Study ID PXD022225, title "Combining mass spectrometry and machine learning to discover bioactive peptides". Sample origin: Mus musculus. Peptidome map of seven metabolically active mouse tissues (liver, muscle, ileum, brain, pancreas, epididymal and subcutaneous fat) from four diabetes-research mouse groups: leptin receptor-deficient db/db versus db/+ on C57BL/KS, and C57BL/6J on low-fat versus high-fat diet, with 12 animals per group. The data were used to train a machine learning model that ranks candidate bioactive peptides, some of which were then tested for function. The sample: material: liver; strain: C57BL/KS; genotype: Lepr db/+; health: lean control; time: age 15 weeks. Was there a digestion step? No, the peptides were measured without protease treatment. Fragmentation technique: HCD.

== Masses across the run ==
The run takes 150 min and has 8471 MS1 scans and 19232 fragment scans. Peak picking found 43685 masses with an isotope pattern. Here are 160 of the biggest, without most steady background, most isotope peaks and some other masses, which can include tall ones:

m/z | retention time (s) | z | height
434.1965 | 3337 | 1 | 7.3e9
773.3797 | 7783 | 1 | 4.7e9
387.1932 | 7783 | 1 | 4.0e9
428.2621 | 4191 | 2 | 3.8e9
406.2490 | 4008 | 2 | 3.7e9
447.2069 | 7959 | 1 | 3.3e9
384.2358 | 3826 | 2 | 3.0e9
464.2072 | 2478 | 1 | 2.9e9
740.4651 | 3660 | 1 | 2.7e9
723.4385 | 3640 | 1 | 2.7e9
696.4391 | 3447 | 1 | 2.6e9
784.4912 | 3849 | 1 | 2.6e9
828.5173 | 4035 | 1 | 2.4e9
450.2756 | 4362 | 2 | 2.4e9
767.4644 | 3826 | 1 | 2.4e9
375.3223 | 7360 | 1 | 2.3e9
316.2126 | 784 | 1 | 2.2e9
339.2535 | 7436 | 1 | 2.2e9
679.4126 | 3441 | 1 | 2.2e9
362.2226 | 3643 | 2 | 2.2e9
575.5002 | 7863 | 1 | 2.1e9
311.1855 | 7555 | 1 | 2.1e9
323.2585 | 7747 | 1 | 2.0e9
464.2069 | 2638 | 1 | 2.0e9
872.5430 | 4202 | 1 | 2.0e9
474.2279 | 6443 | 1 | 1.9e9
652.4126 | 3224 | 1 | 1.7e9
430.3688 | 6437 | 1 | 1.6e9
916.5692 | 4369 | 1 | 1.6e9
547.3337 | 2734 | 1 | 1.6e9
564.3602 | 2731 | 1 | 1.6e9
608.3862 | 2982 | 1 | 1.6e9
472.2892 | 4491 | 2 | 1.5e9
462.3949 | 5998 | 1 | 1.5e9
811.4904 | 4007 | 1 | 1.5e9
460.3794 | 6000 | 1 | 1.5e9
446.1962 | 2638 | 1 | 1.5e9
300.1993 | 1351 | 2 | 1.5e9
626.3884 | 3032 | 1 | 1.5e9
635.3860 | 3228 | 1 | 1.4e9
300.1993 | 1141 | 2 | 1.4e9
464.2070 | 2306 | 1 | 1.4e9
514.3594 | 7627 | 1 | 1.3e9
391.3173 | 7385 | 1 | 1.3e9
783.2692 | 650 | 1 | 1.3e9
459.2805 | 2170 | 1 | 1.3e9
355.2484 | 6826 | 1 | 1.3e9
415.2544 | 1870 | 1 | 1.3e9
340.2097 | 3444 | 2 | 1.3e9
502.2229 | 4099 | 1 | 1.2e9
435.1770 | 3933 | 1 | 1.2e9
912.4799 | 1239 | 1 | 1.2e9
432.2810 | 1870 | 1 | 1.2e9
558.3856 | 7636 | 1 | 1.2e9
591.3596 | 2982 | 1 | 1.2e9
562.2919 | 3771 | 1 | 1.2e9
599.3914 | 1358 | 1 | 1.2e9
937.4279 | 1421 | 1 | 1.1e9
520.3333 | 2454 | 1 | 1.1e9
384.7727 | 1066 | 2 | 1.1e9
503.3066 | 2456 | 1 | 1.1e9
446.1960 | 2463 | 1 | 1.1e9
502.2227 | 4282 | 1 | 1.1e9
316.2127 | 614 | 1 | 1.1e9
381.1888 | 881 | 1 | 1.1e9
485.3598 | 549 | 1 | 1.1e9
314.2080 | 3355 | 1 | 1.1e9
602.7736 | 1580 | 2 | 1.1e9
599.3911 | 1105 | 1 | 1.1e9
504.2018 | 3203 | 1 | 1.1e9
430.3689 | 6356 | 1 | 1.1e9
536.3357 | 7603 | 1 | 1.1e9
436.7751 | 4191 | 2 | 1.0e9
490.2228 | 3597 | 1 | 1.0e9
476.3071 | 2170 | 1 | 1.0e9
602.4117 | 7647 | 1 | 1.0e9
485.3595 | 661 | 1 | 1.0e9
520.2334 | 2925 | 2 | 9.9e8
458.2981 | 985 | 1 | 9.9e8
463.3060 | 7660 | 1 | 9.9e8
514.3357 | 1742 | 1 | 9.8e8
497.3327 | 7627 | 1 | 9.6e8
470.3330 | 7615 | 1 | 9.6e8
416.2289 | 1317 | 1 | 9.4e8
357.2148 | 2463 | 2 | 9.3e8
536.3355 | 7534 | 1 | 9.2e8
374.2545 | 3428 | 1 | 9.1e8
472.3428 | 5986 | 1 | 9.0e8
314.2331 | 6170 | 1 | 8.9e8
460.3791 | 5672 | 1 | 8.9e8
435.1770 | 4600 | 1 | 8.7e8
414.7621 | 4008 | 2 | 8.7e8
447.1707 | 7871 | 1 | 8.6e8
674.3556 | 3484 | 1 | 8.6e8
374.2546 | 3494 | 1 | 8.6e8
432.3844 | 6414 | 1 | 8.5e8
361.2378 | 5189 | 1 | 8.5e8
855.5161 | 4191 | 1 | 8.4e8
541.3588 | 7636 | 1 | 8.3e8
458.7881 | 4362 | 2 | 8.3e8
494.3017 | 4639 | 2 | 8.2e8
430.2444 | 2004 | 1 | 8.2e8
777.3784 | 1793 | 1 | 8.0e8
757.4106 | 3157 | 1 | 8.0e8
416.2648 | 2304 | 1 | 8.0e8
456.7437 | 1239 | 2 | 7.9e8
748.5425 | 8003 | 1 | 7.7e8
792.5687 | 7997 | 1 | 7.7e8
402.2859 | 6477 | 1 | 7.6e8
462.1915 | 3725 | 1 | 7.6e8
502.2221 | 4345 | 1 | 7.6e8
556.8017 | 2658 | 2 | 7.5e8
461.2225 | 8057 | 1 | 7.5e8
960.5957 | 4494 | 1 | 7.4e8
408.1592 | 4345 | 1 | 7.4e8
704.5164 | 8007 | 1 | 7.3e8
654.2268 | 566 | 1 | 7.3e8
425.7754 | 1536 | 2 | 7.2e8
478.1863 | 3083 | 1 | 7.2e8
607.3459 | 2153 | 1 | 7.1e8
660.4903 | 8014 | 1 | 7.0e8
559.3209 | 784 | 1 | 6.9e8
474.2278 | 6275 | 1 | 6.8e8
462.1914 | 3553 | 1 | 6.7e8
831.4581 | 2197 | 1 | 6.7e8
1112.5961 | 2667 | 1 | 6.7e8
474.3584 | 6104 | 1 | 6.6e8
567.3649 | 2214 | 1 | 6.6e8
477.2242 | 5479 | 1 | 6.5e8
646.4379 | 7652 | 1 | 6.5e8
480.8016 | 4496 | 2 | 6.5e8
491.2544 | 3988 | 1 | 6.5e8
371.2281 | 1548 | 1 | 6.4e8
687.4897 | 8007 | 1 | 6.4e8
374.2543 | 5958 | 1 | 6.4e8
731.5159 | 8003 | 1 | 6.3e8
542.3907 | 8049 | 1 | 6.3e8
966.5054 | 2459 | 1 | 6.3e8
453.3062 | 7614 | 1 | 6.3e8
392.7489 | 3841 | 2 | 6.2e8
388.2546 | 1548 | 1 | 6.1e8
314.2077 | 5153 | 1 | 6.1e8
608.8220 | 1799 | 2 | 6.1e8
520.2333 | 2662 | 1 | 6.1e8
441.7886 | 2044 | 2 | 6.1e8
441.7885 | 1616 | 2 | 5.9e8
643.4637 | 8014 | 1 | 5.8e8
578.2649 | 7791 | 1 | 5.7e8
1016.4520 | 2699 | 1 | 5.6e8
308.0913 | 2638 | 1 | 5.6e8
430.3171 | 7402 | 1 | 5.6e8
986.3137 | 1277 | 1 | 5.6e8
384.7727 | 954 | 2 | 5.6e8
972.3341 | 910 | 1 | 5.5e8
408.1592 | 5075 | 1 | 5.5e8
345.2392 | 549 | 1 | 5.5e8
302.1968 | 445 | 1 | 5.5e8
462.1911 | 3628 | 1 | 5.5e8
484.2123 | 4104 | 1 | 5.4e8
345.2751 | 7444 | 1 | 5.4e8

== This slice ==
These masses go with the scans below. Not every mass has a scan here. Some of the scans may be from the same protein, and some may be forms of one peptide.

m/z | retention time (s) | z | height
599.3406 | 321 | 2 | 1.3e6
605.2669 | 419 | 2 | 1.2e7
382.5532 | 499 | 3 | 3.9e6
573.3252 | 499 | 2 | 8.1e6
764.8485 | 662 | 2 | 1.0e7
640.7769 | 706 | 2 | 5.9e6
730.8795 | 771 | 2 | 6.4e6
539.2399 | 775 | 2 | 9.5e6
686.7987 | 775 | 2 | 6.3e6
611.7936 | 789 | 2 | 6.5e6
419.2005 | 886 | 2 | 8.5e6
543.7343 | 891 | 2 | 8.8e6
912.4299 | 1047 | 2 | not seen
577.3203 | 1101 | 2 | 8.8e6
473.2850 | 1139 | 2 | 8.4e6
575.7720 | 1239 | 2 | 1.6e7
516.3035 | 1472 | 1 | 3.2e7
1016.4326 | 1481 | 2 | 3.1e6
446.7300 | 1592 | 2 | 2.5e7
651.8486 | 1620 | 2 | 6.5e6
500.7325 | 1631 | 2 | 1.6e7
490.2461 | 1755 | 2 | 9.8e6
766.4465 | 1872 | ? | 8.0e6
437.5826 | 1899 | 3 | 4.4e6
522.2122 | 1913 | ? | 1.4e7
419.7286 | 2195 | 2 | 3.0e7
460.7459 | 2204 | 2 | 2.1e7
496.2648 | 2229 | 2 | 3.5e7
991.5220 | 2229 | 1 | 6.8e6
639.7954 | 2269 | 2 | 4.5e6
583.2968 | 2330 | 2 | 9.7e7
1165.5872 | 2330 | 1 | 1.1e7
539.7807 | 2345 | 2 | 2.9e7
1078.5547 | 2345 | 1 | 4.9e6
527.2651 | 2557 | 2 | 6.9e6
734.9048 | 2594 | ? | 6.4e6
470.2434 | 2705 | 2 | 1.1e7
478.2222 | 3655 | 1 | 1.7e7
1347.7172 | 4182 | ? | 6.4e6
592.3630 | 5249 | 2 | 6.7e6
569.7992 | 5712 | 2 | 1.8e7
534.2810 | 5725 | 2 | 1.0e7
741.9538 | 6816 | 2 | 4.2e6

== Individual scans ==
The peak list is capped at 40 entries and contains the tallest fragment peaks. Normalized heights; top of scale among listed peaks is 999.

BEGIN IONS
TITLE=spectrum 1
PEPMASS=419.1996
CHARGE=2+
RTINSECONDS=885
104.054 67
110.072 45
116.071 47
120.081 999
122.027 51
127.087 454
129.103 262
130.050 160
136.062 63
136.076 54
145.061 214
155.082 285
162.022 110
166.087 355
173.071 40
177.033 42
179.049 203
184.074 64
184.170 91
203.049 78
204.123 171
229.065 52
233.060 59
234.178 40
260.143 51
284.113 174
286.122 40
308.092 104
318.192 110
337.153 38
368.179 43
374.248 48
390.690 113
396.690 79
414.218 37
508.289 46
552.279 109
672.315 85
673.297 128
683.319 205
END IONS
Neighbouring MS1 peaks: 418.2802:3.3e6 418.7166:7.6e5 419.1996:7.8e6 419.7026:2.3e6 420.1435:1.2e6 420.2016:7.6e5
Peptide matches:
* GPMKSGNF (0.99)
Assignments: y1 166.09, y3 337.15, y5 552.28, y6 683.32, y7++ 390.69, b2 155.08, b3 286.12, b4 414.22, b7 672.32, a2 127.09, internal-SG 145.06, internal-MK 260.14, M immonium 104.05, F immonium 120.08

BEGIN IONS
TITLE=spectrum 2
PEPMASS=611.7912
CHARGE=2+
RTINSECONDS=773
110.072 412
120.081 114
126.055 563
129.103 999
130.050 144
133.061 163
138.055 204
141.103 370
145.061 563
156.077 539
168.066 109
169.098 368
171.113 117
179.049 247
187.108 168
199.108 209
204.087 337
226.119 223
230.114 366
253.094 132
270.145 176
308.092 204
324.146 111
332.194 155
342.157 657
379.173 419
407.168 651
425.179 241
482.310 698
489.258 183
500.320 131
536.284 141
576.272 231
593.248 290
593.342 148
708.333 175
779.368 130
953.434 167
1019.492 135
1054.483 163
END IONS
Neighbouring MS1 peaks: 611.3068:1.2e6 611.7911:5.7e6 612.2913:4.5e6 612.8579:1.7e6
Peptide matches:
* APTSSAGDGFKAN (0.99)
Assignments: y1 133.06, y3 332.19, y5 536.28, y7 708.33, y8 779.37, y10 953.43, y11 1054.48, y12++ 576.27, b2 169.10, b3 270.15, a2 141.10, F immonium 120.08

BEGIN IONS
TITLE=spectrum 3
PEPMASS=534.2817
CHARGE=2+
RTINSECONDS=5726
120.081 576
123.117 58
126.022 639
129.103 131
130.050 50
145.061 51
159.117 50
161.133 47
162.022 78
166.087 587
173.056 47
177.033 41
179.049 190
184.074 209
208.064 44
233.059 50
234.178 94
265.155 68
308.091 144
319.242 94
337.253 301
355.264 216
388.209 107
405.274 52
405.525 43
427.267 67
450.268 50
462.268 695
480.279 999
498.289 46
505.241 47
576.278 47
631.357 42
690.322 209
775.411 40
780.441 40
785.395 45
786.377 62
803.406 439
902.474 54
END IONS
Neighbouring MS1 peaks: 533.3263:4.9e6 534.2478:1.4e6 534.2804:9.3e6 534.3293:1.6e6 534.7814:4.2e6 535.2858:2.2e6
Peptide matches:
* GDGFKANLVF (0.99)
Assignments: y1 166.09, y2 265.16, b2 173.06, b5 505.24, b6 576.28, b7 690.32, b8 803.41, b9 902.47, b8-H2O 785.40, b8-NH3 786.38, a2 145.06, a8 775.41, internal-KANL 427.27, F immonium 120.08

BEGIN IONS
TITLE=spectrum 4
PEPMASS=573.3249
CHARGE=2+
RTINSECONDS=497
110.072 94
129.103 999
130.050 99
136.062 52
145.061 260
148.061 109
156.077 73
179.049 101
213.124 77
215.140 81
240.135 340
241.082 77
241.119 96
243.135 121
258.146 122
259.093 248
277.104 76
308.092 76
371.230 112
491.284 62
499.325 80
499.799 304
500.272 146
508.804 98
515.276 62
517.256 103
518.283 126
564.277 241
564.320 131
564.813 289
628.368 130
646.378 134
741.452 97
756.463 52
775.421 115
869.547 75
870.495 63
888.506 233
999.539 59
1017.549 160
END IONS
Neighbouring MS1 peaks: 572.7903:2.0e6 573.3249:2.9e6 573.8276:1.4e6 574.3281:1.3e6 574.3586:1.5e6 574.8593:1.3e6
Peptide matches:
* KEIEKKLEE (0.99)
Assignments: y1 148.06, y2 277.10, y4 518.28, y5 646.38, y6 775.42, y7 888.51, y8 1017.55, b2 258.15, b3 371.23, b4 500.27, b5 628.37, b6 756.46, b7 869.55, b8++ 499.80, y1-H2O 130.05, y2-H2O 259.09, y7-H2O 870.50, y8-H2O 999.54, b2-H2O 240.14, b2-NH3 241.12, b8-NH3++ 491.28, prec-H2O++ 564.32, prec-NH3++ 564.81, internal-EI-CO 215.14, internal-EI 243.14, internal-IEKK 499.33

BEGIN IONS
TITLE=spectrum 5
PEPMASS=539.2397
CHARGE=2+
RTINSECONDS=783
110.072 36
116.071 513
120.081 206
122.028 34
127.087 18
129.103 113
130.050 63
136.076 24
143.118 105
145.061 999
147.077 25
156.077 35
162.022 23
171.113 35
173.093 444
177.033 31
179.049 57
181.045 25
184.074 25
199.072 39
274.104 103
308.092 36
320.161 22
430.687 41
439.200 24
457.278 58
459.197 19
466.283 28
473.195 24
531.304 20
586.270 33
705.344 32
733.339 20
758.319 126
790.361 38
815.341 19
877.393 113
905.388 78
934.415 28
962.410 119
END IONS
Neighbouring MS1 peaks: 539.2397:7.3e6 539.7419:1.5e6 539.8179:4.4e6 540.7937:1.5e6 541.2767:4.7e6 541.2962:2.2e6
Peptide matches:
* GDSRGGGGNFGP (0.70)
Assignments: y1 116.07, y2 173.09, y3 320.16, b9 758.32, b10 905.39, b11 962.41, b11-NH3++ 473.20, a2 145.06, a10 877.39, a11 934.42, F immonium 120.08

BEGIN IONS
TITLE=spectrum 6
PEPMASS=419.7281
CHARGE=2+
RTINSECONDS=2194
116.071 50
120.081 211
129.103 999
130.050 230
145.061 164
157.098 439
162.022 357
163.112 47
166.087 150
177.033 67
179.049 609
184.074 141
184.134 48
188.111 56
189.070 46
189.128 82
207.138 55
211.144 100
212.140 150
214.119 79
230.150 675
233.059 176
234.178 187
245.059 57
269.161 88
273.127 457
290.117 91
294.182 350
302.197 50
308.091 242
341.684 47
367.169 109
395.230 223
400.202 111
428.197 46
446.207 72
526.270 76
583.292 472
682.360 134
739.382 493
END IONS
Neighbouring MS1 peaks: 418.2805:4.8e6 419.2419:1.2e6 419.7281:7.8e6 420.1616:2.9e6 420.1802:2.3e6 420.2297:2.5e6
Peptide matches:
* VGVGMTKF (0.99)
Assignments: y1 166.09, y2 294.18, y3 395.23, y4 526.27, y5 583.29, y6 682.36, y6++ 341.68, y7 739.38, b2 157.10, a2 129.10, internal-GM 189.07, internal-TK-H2O 212.14, internal-GVG 214.12, internal-TK 230.15, internal-GMT 290.12, F immonium 120.08

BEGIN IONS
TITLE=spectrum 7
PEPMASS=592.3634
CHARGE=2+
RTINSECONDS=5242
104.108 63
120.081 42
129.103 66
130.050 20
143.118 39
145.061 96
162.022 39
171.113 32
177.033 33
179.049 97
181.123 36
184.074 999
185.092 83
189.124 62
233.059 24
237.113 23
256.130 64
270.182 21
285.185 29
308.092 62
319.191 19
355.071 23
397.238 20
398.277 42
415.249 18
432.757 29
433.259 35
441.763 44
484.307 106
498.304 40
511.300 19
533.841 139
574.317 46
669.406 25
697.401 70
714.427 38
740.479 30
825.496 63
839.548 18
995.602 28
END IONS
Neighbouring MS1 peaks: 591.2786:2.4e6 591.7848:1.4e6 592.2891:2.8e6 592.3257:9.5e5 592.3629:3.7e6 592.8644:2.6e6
Peptide matches:
* [Acetyl]-AAAVRSVKGLVA (0.99)
Assignments: y2 189.12, b2 185.09, b3 256.13, b5 511.30, b7 697.40, b8 825.50, b9++ 441.76, b10 995.60, b10++ 498.30, y2-H2O 171.11, y6-NH3++ 285.19, b9-H2O++ 432.76, a7 669.41

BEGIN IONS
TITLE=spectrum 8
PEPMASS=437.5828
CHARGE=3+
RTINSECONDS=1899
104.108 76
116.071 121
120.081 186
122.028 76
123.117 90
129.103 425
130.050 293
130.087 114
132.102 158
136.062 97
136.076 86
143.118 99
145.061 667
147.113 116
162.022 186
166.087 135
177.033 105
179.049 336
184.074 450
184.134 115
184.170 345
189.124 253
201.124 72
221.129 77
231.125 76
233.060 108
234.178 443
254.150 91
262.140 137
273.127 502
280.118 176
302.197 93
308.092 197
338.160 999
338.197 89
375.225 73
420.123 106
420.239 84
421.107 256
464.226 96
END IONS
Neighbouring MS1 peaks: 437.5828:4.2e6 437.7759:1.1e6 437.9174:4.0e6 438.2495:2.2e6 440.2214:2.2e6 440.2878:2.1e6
Peptide matches:
* TDKHIEVLIDK (0.90)
Assignments: y1 147.11, y2 262.14, y3 375.23, y1-H2O 129.10, y1-NH3 130.09, b4-H2O 464.23

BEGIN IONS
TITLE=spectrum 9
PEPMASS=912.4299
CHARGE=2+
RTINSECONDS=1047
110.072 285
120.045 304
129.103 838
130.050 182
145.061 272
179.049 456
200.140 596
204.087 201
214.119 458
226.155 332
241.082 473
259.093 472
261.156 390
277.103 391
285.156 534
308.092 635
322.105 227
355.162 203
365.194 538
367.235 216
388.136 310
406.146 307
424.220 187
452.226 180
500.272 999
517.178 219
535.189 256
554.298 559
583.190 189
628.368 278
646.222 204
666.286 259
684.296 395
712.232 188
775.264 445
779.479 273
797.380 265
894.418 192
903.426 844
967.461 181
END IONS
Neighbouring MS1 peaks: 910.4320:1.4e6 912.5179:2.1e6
Peptide matches:
* EGQGGTLVDRGDNTYGGK (0.60)
Assignments: y3 261.16, y4 424.22, y9 967.46, y1-H2O 129.10, prec-H2O++ 903.43

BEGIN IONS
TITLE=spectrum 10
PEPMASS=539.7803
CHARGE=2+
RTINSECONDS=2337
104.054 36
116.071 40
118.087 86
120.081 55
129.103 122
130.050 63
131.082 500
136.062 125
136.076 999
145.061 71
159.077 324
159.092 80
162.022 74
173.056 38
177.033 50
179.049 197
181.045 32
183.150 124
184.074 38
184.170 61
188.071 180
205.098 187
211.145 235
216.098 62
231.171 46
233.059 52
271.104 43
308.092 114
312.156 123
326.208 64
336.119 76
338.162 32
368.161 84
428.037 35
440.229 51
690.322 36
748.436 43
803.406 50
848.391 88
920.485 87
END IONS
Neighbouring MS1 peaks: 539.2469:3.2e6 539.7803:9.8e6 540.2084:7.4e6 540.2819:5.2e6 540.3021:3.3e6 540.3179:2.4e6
Peptide matches:
* SAGDGFKANLV (0.99)
Assignments: y1 118.09, y2 231.17, y7 748.44, y9 920.49, b2 159.08, b3 216.10, b9 848.39, a2 131.08, F immonium 120.08

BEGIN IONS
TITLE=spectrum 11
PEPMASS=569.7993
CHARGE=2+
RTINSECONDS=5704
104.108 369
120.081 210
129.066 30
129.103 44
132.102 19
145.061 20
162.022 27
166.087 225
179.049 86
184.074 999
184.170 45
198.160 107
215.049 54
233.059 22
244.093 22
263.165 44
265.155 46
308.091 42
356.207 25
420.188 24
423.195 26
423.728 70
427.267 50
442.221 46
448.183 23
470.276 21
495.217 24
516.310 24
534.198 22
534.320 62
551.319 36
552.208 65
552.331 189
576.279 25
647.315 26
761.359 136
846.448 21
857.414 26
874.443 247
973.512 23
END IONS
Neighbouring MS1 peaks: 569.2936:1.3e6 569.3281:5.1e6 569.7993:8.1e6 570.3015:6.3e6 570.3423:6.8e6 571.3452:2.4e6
Relative to scan 3, the neutral mass is about 71.04 Da heavier. The peaks in common include scan 3's y1 and y2. Shifted by that mass: scan 3's b2 to 244.09 (b3 here), b5 to 576.28 (b6 here), b6 to 647.32 (b7 here), b7 to 761.36 (b8 here), b8 to 874.44 (b9 here).
Peptide matches:
* AGDGFKANLVF (0.99)
Assignments: y1 166.09, y2 265.16, b2 129.07, b3 244.09, b5 448.18, b6 576.28, b7 647.32, b8 761.36, b9 874.44, b10 973.51, b9-NH3 857.41, a5 420.19, a9 846.45, internal-KANL 427.27, F immonium 120.08

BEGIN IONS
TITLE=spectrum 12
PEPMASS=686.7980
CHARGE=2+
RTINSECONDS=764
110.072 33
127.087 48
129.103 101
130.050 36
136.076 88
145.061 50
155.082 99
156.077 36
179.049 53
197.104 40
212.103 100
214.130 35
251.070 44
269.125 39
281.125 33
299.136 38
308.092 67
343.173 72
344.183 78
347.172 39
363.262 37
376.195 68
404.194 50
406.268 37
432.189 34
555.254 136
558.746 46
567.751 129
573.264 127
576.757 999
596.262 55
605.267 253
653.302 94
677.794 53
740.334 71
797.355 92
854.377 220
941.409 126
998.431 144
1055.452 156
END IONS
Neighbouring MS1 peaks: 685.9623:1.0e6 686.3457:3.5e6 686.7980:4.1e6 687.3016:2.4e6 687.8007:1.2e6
Peptide matches:
* YGPGGSGGSGGYGGRS (0.99)
Assignments: y4 376.20, y7 653.30, y8 740.33, y9 797.36, y10 854.38, y11 941.41, y12 998.43, y13 1055.45, y14++ 576.76, y15++ 605.27, b5 432.19, y14-H2O++ 567.75, y15-H2O++ 596.26, a5 404.19, prec-H2O++ 677.79, internal-GP-CO 127.09, internal-GS 145.06, internal-GP 155.08, internal-GPG 212.10, internal-GR 214.13, internal-GPGG 269.13, internal-PGGS 299.14, Y immonium 136.08

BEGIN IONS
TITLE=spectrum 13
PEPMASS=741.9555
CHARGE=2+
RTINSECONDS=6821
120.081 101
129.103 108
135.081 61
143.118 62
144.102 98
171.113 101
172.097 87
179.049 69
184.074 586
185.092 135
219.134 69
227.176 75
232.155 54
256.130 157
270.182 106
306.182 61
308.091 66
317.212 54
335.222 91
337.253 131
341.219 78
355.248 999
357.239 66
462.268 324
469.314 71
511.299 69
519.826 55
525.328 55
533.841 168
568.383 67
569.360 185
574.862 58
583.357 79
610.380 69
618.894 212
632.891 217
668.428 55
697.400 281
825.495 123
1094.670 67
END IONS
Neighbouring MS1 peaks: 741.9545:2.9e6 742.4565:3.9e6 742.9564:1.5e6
Relative to scan 7, this peptide measures about 299.18 Da heavier. Recurring here: scan 7's b2, b3, b5, b7 and b8.
Peptide matches:
* [Acetyl]-AAAVRSVKGLVAVVT (0.99)
Assignments: y2 219.13, b2 185.09, b3 256.13, b5 511.30, b7 697.40, b8 825.50, b11 1094.67, b12++ 583.36, b13++ 632.89, internal-GLV 270.18, internal-GLVA 341.22

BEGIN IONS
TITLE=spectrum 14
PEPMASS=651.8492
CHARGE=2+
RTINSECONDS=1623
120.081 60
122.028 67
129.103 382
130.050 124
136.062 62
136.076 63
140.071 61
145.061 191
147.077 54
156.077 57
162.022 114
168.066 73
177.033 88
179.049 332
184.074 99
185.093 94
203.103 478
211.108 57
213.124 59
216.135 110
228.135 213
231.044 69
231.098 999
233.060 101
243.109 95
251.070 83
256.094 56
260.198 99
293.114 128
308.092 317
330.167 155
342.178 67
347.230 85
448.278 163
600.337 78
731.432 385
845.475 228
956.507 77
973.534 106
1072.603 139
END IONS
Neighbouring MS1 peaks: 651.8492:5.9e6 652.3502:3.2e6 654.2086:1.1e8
Peptide matches:
* TEVQNPSVTSKI (0.99)
Assignments: y2 260.20, y3 347.23, y4 448.28, y7 731.43, y8 845.48, y9 973.53, y10 1072.60, b2 231.10, b3 330.17, y9-NH3 956.51, a2 203.10, internal-PS 185.09, internal-SK 216.14, internal-VQ 228.14, internal-QN 243.11, internal-VQN 342.18, internal-PSVTSK 600.34

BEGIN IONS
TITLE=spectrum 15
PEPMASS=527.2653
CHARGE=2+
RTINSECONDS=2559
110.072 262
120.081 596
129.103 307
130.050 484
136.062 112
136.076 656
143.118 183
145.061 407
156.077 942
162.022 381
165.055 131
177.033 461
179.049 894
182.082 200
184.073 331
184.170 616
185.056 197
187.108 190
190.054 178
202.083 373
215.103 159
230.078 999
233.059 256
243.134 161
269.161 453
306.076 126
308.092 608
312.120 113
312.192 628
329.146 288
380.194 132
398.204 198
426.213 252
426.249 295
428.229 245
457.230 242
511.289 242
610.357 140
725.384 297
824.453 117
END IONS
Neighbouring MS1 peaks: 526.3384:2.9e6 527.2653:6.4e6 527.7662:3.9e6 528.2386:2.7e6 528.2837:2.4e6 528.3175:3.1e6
Peptide matches:
* NDVDVIELH (0.99)
Assignments: y1 156.08, y2 269.16, y3 398.20, y4 511.29, y5 610.36, y6 725.38, y7 824.45, b2 230.08, b3 329.15, y3-H2O 380.19, b3-NH3 312.12, a2 202.08, internal-DVIE 457.23, H immonium 110.07

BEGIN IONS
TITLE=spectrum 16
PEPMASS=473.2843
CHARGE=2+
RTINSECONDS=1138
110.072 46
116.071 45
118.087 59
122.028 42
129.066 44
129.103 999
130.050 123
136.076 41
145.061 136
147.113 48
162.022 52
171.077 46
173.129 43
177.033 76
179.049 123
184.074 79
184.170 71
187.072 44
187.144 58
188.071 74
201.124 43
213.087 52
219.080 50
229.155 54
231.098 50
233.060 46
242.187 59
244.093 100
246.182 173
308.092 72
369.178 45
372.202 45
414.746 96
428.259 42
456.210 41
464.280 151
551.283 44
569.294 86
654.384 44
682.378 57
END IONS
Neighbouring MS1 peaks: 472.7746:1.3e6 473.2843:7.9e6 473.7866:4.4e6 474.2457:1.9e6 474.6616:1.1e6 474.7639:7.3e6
Peptide matches:
* EEKSIIKV (0.65)
Assignments: y1 118.09, y2 246.18, b7++ 414.75, y2-NH3 229.16, b3-H2O 369.18, b4-H2O 456.21, b5-H2O 569.29, b6-H2O 682.38, a2 231.10, prec-H2O++ 464.28

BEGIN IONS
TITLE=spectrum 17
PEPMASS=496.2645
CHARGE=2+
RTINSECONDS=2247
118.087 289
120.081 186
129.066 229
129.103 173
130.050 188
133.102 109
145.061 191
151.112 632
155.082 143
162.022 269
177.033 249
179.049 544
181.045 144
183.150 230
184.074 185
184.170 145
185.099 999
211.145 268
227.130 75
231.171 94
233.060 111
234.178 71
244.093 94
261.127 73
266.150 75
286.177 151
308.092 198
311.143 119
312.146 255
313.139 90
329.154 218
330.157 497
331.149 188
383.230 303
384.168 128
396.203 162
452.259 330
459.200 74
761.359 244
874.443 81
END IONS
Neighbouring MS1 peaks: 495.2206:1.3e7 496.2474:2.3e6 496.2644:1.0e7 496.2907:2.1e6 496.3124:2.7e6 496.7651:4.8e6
Against scan 10, the neutral mass is about 87.03 Da lighter. The peaks in common include that scan's y1 and y2. Shifted by that mass: that scan's b3 to 129.07 (b2 here), b9 to 761.36 (b8 here).
Peptide matches:
* AGDGFKANLV (0.90)
Assignments: y1 118.09, y2 231.17, b2 129.07, b3 244.09, b8 761.36, b9 874.44, F immonium 120.08

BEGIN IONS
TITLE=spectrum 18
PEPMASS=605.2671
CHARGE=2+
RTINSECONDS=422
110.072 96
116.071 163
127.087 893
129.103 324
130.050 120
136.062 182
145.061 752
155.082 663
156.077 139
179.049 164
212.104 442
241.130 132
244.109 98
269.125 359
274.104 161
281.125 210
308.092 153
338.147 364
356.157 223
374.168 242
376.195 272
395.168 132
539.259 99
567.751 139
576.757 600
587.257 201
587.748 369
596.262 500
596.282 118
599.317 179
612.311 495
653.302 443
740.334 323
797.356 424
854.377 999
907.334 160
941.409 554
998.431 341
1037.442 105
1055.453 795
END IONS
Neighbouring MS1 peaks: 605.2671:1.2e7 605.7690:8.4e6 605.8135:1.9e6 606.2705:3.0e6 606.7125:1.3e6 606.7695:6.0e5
Against scan 12, the neutral mass is about 163.06 Da lighter. The peaks in common include scan 12's y7, y8, y9, y10, y11, y12, y13 and y14++. Moved by the same mass: that scan's b5 to 269.13 (b4 here).
Peptide matches:
* GPGGSGGSGGYGGRS (0.99)
Assignments: y4 376.20, y5 539.26, y6 596.28, y7 653.30, y8 740.33, y9 797.36, y10 854.38, y11 941.41, y12 998.43, y13 1055.45, y14++ 576.76, b2 155.08, b3 212.10, b4 269.13, b5 356.16, y13-H2O 1037.44, y14-H2O++ 567.75, b5-H2O 338.15, b6-H2O 395.17, a2 127.09, a4 241.13, prec-H2O++ 596.26, internal-GS 145.06

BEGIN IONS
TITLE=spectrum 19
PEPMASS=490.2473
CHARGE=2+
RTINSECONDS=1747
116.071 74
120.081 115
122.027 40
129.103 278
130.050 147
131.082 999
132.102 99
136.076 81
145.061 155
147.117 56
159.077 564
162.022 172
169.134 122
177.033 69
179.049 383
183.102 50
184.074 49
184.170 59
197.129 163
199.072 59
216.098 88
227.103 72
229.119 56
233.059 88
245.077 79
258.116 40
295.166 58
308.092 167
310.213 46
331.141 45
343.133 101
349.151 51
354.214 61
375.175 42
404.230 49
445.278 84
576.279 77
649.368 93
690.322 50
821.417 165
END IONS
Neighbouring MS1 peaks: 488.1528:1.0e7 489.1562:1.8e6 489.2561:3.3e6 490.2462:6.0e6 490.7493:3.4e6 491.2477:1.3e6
Against scan 10, this peptide measures about 99.07 Da lighter. The peaks in common include scan 10's b2 and b3. Shifted by that mass: scan 10's y2 to 132.10 (y1 here), y7 to 649.37 (y6 here), y9 to 821.42 (y8 here).
Peptide matches:
* SAGDGFKANL (0.99)
Assignments: y1 132.10, y4 445.28, y6 649.37, y8 821.42, b2 159.08, b3 216.10, y2-NH3 229.12, a2 131.08, internal-GFKA 404.23, F immonium 120.08

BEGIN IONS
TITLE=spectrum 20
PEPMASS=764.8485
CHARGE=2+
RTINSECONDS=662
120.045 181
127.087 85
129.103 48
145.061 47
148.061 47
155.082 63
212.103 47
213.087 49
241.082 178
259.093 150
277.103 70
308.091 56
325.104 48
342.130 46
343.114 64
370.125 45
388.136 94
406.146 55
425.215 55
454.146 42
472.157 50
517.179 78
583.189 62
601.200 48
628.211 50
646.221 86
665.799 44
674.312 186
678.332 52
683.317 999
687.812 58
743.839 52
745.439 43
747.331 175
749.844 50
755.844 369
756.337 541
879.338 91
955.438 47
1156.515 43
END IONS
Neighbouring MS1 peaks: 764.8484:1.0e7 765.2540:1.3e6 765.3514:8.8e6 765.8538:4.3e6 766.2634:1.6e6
Peptide matches:
* GPGGSGGSGGYGGRSRY (0.90)
Assignments: y3 425.22, y15++ 687.81, b2 155.08, b3 212.10, b16++ 674.31, y6-NH3 678.33, y9-NH3 955.44, y12-NH3 1156.52, b16-NH3++ 665.80, a2 127.09, prec-H2O++ 755.84, prec-NH3++ 756.34

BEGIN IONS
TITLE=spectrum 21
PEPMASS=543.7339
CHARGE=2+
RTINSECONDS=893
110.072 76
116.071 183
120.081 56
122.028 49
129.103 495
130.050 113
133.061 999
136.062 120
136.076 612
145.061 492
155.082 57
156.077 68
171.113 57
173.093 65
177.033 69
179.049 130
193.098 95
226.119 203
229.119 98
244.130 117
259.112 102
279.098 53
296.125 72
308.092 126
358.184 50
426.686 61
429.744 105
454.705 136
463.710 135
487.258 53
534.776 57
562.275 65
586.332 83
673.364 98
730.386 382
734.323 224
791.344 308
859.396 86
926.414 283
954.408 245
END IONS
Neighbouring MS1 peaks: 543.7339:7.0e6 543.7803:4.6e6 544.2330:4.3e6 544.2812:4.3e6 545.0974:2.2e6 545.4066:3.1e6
Peptide matches:
* GSGRGFGDGYN (0.99)
Assignments: y1 133.06, y2 296.13, b2 145.06, b4 358.18, b6 562.28, b8 734.32, b9 791.34, b10 954.41, y2-NH3 279.10, a10 926.41, F immonium 120.08, Y immonium 136.08

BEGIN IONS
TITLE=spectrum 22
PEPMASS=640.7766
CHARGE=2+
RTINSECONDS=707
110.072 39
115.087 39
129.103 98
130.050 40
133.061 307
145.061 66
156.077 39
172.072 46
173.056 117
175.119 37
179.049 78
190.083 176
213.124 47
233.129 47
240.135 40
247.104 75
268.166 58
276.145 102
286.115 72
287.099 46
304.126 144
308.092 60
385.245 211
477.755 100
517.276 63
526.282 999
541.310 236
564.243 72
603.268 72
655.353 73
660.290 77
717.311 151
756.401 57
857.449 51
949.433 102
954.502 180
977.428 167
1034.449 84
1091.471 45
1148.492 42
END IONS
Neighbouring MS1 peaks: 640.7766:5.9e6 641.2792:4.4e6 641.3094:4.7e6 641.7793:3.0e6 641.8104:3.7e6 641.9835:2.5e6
Peptide matches:
* GGSRNMGGPYGGGN (0.99)
Assignments: y1 133.06, y2 190.08, y3 247.10, y4 304.13, y6 564.24, b6 603.27, b7 660.29, b8 717.31, b10 977.43, b11 1034.45, b12 1091.47, b13 1148.49, y2-H2O 172.07, y2-NH3 173.06, y4-H2O 286.12, y4-NH3 287.10, a10 949.43
Apparently also in the isolation window: DDPPTTNPPTAR (2+, m/z 641.31): y1 175.12, y5 541.31, y6 655.35, y7 756.40, y8 857.45, y9 954.50

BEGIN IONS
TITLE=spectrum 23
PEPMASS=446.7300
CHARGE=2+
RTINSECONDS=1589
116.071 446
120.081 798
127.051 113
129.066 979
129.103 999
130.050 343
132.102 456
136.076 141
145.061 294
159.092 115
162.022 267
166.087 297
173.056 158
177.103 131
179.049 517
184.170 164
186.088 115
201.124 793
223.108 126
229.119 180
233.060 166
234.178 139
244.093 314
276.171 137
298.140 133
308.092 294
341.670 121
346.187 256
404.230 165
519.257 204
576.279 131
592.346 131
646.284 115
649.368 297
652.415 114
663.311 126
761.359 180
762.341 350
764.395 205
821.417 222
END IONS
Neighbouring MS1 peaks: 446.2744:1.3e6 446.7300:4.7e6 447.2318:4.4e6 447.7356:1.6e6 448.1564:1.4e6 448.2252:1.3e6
Against scan 19, the neutral mass is about 87.03 Da lighter. Recurring here: that scan's y1, y6 and y8. Moved by the same mass: that scan's b3 to 129.07 (b2 here).
Peptide matches:
* AGDGFKANL (0.99)
Assignments: y1 132.10, y5 592.35, y6 649.37, y7 764.40, y8 821.42, b2 129.07, b3 244.09, b6 576.28, b8 761.36, y2-NH3 229.12, internal-GFKA 404.23, F immonium 120.08

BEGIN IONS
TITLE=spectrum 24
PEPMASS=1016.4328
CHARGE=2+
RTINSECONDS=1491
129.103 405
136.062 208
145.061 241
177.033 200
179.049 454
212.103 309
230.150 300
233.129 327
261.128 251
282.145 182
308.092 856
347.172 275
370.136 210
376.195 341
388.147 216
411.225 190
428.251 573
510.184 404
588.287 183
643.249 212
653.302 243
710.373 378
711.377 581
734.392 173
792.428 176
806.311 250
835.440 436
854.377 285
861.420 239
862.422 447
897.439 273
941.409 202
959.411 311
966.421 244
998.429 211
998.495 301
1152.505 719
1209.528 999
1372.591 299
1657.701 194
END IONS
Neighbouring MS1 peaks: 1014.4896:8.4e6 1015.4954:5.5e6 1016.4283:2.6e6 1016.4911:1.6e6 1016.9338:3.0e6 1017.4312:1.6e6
Compared with scan 12, the neutral mass is about 659.27 Da heavier. The peaks in common include that scan's y4, y7, y10, y11 and y12.
Peptide matches:
* GGPYGGGNYGPGGSGGSGGYGGRS (0.90)
Assignments: y4 376.20, y7 653.30, y10 854.38, y11 941.41, y12 998.43, y14 1152.51, y15 1209.53, y16 1372.59, y20 1657.70, y22++ 959.41, b3 212.10, b8-NH3 643.25, b9-NH3 806.31

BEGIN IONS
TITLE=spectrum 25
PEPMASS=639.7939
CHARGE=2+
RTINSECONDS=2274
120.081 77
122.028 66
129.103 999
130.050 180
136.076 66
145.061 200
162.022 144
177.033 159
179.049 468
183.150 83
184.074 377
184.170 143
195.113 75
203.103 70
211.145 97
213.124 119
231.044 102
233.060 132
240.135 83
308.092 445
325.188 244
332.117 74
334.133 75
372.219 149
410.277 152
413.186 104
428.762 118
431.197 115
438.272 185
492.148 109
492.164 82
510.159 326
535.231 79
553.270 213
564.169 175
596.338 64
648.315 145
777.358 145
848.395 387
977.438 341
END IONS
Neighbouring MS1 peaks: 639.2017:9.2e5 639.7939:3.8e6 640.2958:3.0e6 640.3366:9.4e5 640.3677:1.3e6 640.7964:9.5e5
Peptide matches:
* [Acetyl]-MKEAELNRDM (0.99)
Assignments: y4 535.23, y5 648.32, y6 777.36, y7 848.40, y8 977.44, y9++ 553.27, b3 431.20, b3-H2O 413.19

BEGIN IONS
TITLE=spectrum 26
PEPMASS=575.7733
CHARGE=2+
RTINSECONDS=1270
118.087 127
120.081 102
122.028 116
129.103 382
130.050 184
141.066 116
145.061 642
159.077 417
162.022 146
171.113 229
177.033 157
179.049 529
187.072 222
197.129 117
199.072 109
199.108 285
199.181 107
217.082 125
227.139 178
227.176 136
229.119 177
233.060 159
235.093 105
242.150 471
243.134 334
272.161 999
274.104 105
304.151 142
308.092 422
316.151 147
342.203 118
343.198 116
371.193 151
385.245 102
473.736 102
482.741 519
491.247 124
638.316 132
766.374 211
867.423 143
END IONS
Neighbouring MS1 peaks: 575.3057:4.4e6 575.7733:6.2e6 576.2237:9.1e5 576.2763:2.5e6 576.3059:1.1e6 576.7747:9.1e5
Peptide matches:
* ADPTGAFGKATD (0.99)
Assignments: y2 235.09, y5 491.25, y6 638.32, y8 766.37, y9 867.42, y10++ 482.74, b2 187.07, y2-H2O 217.08, y10-H2O++ 473.74, a2 159.08, F immonium 120.08

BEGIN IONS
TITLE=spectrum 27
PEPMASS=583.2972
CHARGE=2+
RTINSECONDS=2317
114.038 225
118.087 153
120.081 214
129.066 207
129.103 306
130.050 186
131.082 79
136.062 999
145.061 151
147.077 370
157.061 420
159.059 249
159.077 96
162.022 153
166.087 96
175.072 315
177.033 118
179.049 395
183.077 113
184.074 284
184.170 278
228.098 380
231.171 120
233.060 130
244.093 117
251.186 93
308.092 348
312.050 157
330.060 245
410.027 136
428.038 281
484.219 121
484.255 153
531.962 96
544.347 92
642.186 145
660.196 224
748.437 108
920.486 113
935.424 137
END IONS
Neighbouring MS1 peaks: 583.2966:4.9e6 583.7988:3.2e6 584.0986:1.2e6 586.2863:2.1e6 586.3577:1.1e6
Relative to scan 10, the neutral mass is about 87.03 Da heavier. Shared peaks include that scan's y1, y2, y7 and y9. Shifted by that mass: that scan's b9 to 935.42 (b10 here).
Peptide matches:
* SSAGDGFKANLV (0.99)
Assignments: y1 118.09, y2 231.17, y5 544.35, y7 748.44, y9 920.49, b2 175.07, b10 935.42, b2-H2O 157.06, b3-H2O 228.10, a2 147.08, internal-AGD 244.09, F immonium 120.08

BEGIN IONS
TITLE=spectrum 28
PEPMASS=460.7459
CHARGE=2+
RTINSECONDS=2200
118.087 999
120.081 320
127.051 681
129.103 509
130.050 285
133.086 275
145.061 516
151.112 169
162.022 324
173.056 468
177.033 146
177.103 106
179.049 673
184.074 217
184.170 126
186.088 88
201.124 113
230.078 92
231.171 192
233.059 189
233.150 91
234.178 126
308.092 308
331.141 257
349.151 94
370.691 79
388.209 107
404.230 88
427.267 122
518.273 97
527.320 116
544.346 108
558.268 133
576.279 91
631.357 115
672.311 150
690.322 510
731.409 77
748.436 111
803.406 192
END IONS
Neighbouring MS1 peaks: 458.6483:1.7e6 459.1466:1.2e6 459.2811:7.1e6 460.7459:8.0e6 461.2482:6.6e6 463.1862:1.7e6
Compared with scan 17, the neutral mass is about 71.04 Da lighter. Recurring here: scan 17's y1 and y2. Shifted by that mass: scan 17's b3 to 173.06 (b2 here), b8 to 690.32 (b7 here), b9 to 803.41 (b8 here).
Peptide matches:
* GDGFKANLV (0.99)
Assignments: y1 118.09, y2 231.17, y5 544.35, y7 748.44, b2 173.06, b3 230.08, b6 576.28, b7 690.32, b8 803.41, y5-NH3 527.32, y7-NH3 731.41, b6-H2O 558.27, b7-H2O 672.31, a2 145.06, internal-AN 186.09, internal-GFKA 404.23, internal-KANL 427.27, F immonium 120.08

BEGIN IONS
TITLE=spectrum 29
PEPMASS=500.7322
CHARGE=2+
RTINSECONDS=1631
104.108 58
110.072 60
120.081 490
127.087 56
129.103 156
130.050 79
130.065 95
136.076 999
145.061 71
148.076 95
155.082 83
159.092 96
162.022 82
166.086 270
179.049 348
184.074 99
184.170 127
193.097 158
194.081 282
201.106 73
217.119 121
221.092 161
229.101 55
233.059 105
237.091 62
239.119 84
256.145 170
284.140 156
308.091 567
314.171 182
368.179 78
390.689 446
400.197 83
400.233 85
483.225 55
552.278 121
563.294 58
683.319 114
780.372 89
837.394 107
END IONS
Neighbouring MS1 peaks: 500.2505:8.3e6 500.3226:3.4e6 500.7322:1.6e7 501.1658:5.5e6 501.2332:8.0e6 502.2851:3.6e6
Compared with scan 1, the neutral mass is about 163.07 Da heavier. Shared peaks include scan 1's y1, y5, y6 and y7++.
Peptide matches:
* YGPMKSGNF (0.99)
Assignments: y1 166.09, y5 552.28, y6 683.32, y7 780.37, y7++ 390.69, y8 837.39, b2 221.09, y1-H2O 148.08, a2 193.10, internal-GP-CO 127.09, internal-SG 145.06, internal-GP 155.08, internal-PM-CO 201.11, internal-PM 229.10, F immonium 120.08, Y immonium 136.08

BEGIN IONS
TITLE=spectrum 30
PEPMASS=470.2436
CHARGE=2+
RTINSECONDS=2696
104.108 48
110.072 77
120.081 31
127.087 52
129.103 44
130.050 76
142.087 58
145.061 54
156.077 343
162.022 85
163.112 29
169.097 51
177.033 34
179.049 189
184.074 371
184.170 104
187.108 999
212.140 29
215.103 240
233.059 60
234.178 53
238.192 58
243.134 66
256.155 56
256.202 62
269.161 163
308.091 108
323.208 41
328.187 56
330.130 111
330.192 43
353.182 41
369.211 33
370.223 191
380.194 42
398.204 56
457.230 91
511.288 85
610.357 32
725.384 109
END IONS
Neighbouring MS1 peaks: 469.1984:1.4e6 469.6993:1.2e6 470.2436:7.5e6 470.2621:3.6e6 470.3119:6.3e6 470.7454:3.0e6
Against scan 15, this peptide measures about 114.04 Da lighter. Recurring here: scan 15's y1, y2, y3, y4, y5 and y6. Shifted by that mass: that scan's b3 to 215.10 (b2 here).
Peptide matches:
* DVDVIELH (0.98)
Assignments: y1 156.08, y2 269.16, y3 398.20, y4 511.29, y5 610.36, y6 725.38, b2 215.10, b3 330.13, y3-H2O 380.19, a2 187.11, internal-IE 243.13, internal-DVI 328.19, internal-DVIE 457.23, H immonium 110.07

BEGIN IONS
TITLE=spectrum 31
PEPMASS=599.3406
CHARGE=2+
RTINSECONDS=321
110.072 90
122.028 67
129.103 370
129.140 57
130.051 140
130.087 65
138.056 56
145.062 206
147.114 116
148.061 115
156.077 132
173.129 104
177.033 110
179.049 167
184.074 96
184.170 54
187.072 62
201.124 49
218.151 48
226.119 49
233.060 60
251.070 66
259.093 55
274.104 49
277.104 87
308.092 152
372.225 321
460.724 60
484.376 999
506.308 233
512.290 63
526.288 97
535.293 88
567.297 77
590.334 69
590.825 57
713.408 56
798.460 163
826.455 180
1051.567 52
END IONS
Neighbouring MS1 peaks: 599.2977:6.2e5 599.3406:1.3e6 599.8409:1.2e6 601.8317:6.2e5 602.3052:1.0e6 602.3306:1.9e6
Peptide matches:
* GEAGKRQVPGAK (0.90)
Assignments: y1 147.11, y2 218.15, y4 372.23, y10++ 506.31, b2 187.07, b8 826.46, b11 1051.57, b11++ 526.29, y1-H2O 129.10, y1-NH3 130.09, y2-NH3 201.12, a8 798.46, prec-H2O++ 590.33, prec-NH3++ 590.83, internal-PGA 226.12

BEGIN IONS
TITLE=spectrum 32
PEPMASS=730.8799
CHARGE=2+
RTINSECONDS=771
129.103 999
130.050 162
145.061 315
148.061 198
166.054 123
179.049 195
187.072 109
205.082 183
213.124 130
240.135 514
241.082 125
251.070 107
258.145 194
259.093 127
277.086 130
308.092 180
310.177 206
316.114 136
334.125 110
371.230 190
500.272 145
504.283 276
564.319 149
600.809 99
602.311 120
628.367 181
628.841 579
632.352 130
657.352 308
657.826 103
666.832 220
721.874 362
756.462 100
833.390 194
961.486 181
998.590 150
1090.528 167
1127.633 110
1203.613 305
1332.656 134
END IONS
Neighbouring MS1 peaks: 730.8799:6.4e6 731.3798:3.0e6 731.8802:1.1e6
Relative to scan 4, this peptide measures about 315.11 Da heavier. The peaks in common include scan 4's b2, b3, b4, b5, b6 and y1. Moved by the same mass, divided by the ion's charge: scan 4's b8++ to 657.35 (b11++ here), y4 to 833.39 (y7 here), y5 to 961.49 (y8 here), y6 to 1090.53 (y9 here), y7 to 1203.61 (y10 here).
Peptide matches:
* KEIEKKLEEEGE (0.99)
Assignments: y1 148.06, y2 205.08, y3 334.13, y7 833.39, y8 961.49, y9 1090.53, y10 1203.61, y10++ 602.31, y11 1332.66, y11++ 666.83, b2 258.15, b3 371.23, b4 500.27, b5 628.37, b6 756.46, b8 998.59, b9 1127.63, b9++ 564.32, b10++ 628.84, b11++ 657.35, y1-H2O 130.05, y2-H2O 187.07, y3-H2O 316.11, y11-H2O++ 657.83, b2-H2O 240.14, prec-H2O++ 721.87, internal-EE-H2O 241.08, internal-EE 259.09

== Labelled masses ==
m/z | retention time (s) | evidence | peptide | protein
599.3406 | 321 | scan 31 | GEAGKRQVPGAK | Scp2
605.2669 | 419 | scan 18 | GPGGSGGSGGYGGRS | Hnrnpa2b1
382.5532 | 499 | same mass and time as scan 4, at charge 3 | KEIEKKLEE | Scp2
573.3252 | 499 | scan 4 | KEIEKKLEE | Scp2
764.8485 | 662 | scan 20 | GPGGSGGSGGYGGRSRY | Hnrnpa2b1
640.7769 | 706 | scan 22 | GGSRNMGGPYGGGN | Hnrnpa2b1
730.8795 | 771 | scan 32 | KEIEKKLEEEGE | Scp2
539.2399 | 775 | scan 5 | GDSRGGGGNFGP (uncertain) | Hnrnpa2b1, if the peptide is right
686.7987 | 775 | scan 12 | YGPGGSGGSGGYGGRS | Hnrnpa2b1
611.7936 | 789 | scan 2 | APTSSAGDGFKAN | Scp2
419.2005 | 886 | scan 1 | GPMKSGNF | Hnrnpa2b1
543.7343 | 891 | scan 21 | GSGRGFGDGYN | Hnrnpa2b1
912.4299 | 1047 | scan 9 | EGQGGTLVDRGDNTYGGK (uncertain) | Scp2, if the peptide is right
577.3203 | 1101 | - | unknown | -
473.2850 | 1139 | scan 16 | EEKSIIKV (uncertain) | Scp2, if the peptide is right
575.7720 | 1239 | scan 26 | ADPTGAFGKATD | Prdx5
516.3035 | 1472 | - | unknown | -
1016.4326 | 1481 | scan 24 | GGPYGGGNYGPGGSGGSGGYGGRS | Hnrnpa2b1
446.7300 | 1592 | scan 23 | AGDGFKANL | Scp2
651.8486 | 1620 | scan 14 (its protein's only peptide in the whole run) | TEVQNPSVTSKI | Ephx2 (rests on one peptide)
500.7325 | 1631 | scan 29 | YGPMKSGNF | Hnrnpa2b1
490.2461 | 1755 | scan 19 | SAGDGFKANL | Scp2
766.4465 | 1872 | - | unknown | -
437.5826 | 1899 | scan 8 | TDKHIEVLIDK | Scp2
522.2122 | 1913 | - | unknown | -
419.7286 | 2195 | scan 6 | VGVGMTKF | Scp2
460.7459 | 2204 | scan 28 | GDGFKANLV | Scp2
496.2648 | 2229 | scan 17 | AGDGFKANLV | Scp2
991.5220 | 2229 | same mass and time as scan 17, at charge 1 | AGDGFKANLV | Scp2
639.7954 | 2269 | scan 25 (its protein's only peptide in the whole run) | [Acetyl]-MKEAELNRDM | Clec4f (rests on one peptide)
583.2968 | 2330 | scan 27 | SSAGDGFKANLV | Scp2
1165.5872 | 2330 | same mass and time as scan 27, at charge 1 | SSAGDGFKANLV | Scp2
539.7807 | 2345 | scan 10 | SAGDGFKANLV | Scp2
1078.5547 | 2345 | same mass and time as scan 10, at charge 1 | SAGDGFKANLV | Scp2
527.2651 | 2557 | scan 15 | NDVDVIELH | Scp2
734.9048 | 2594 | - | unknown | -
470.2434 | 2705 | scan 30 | DVDVIELH | Scp2
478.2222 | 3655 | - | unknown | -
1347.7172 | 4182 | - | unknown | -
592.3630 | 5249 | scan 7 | [Acetyl]-AAAVRSVKGLVA | Hsd17b10
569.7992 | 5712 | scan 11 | AGDGFKANLVF | Scp2
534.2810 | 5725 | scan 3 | GDGFKANLVF | Scp2
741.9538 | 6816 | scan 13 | [Acetyl]-AAAVRSVKGLVAVVT | Hsd17b10

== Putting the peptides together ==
- Scans 1, 12, 18, 20, 21, 22, 24 and 29: 8 peptides of Heterogeneous nuclear ribonucleoproteins A2/B1 (Hnrnpa2b1, O88569). These scans cover residues 235-245 and 313-353 of its 353 residues. Scan 5 may belong here too.
- Scans 2, 3, 4, 6, 8, 10, 11, 15, 17, 19, 23, 27, 28, 30, 31 and 32: 16 peptides of Sterol carrier protein 2 (Scp2, P32020). These scans cover residues 17-24, 140-150, 297-305, 374-385 and 422-449 of its 547 residues. Scans 9 and 16 may belong here too.
- Scans 7 and 13: 2 peptides of 3-hydroxyacyl-CoA dehydrogenase type-2 (Hsd17b10, O08756). These scans cover residues 2-16 of its 261 residues.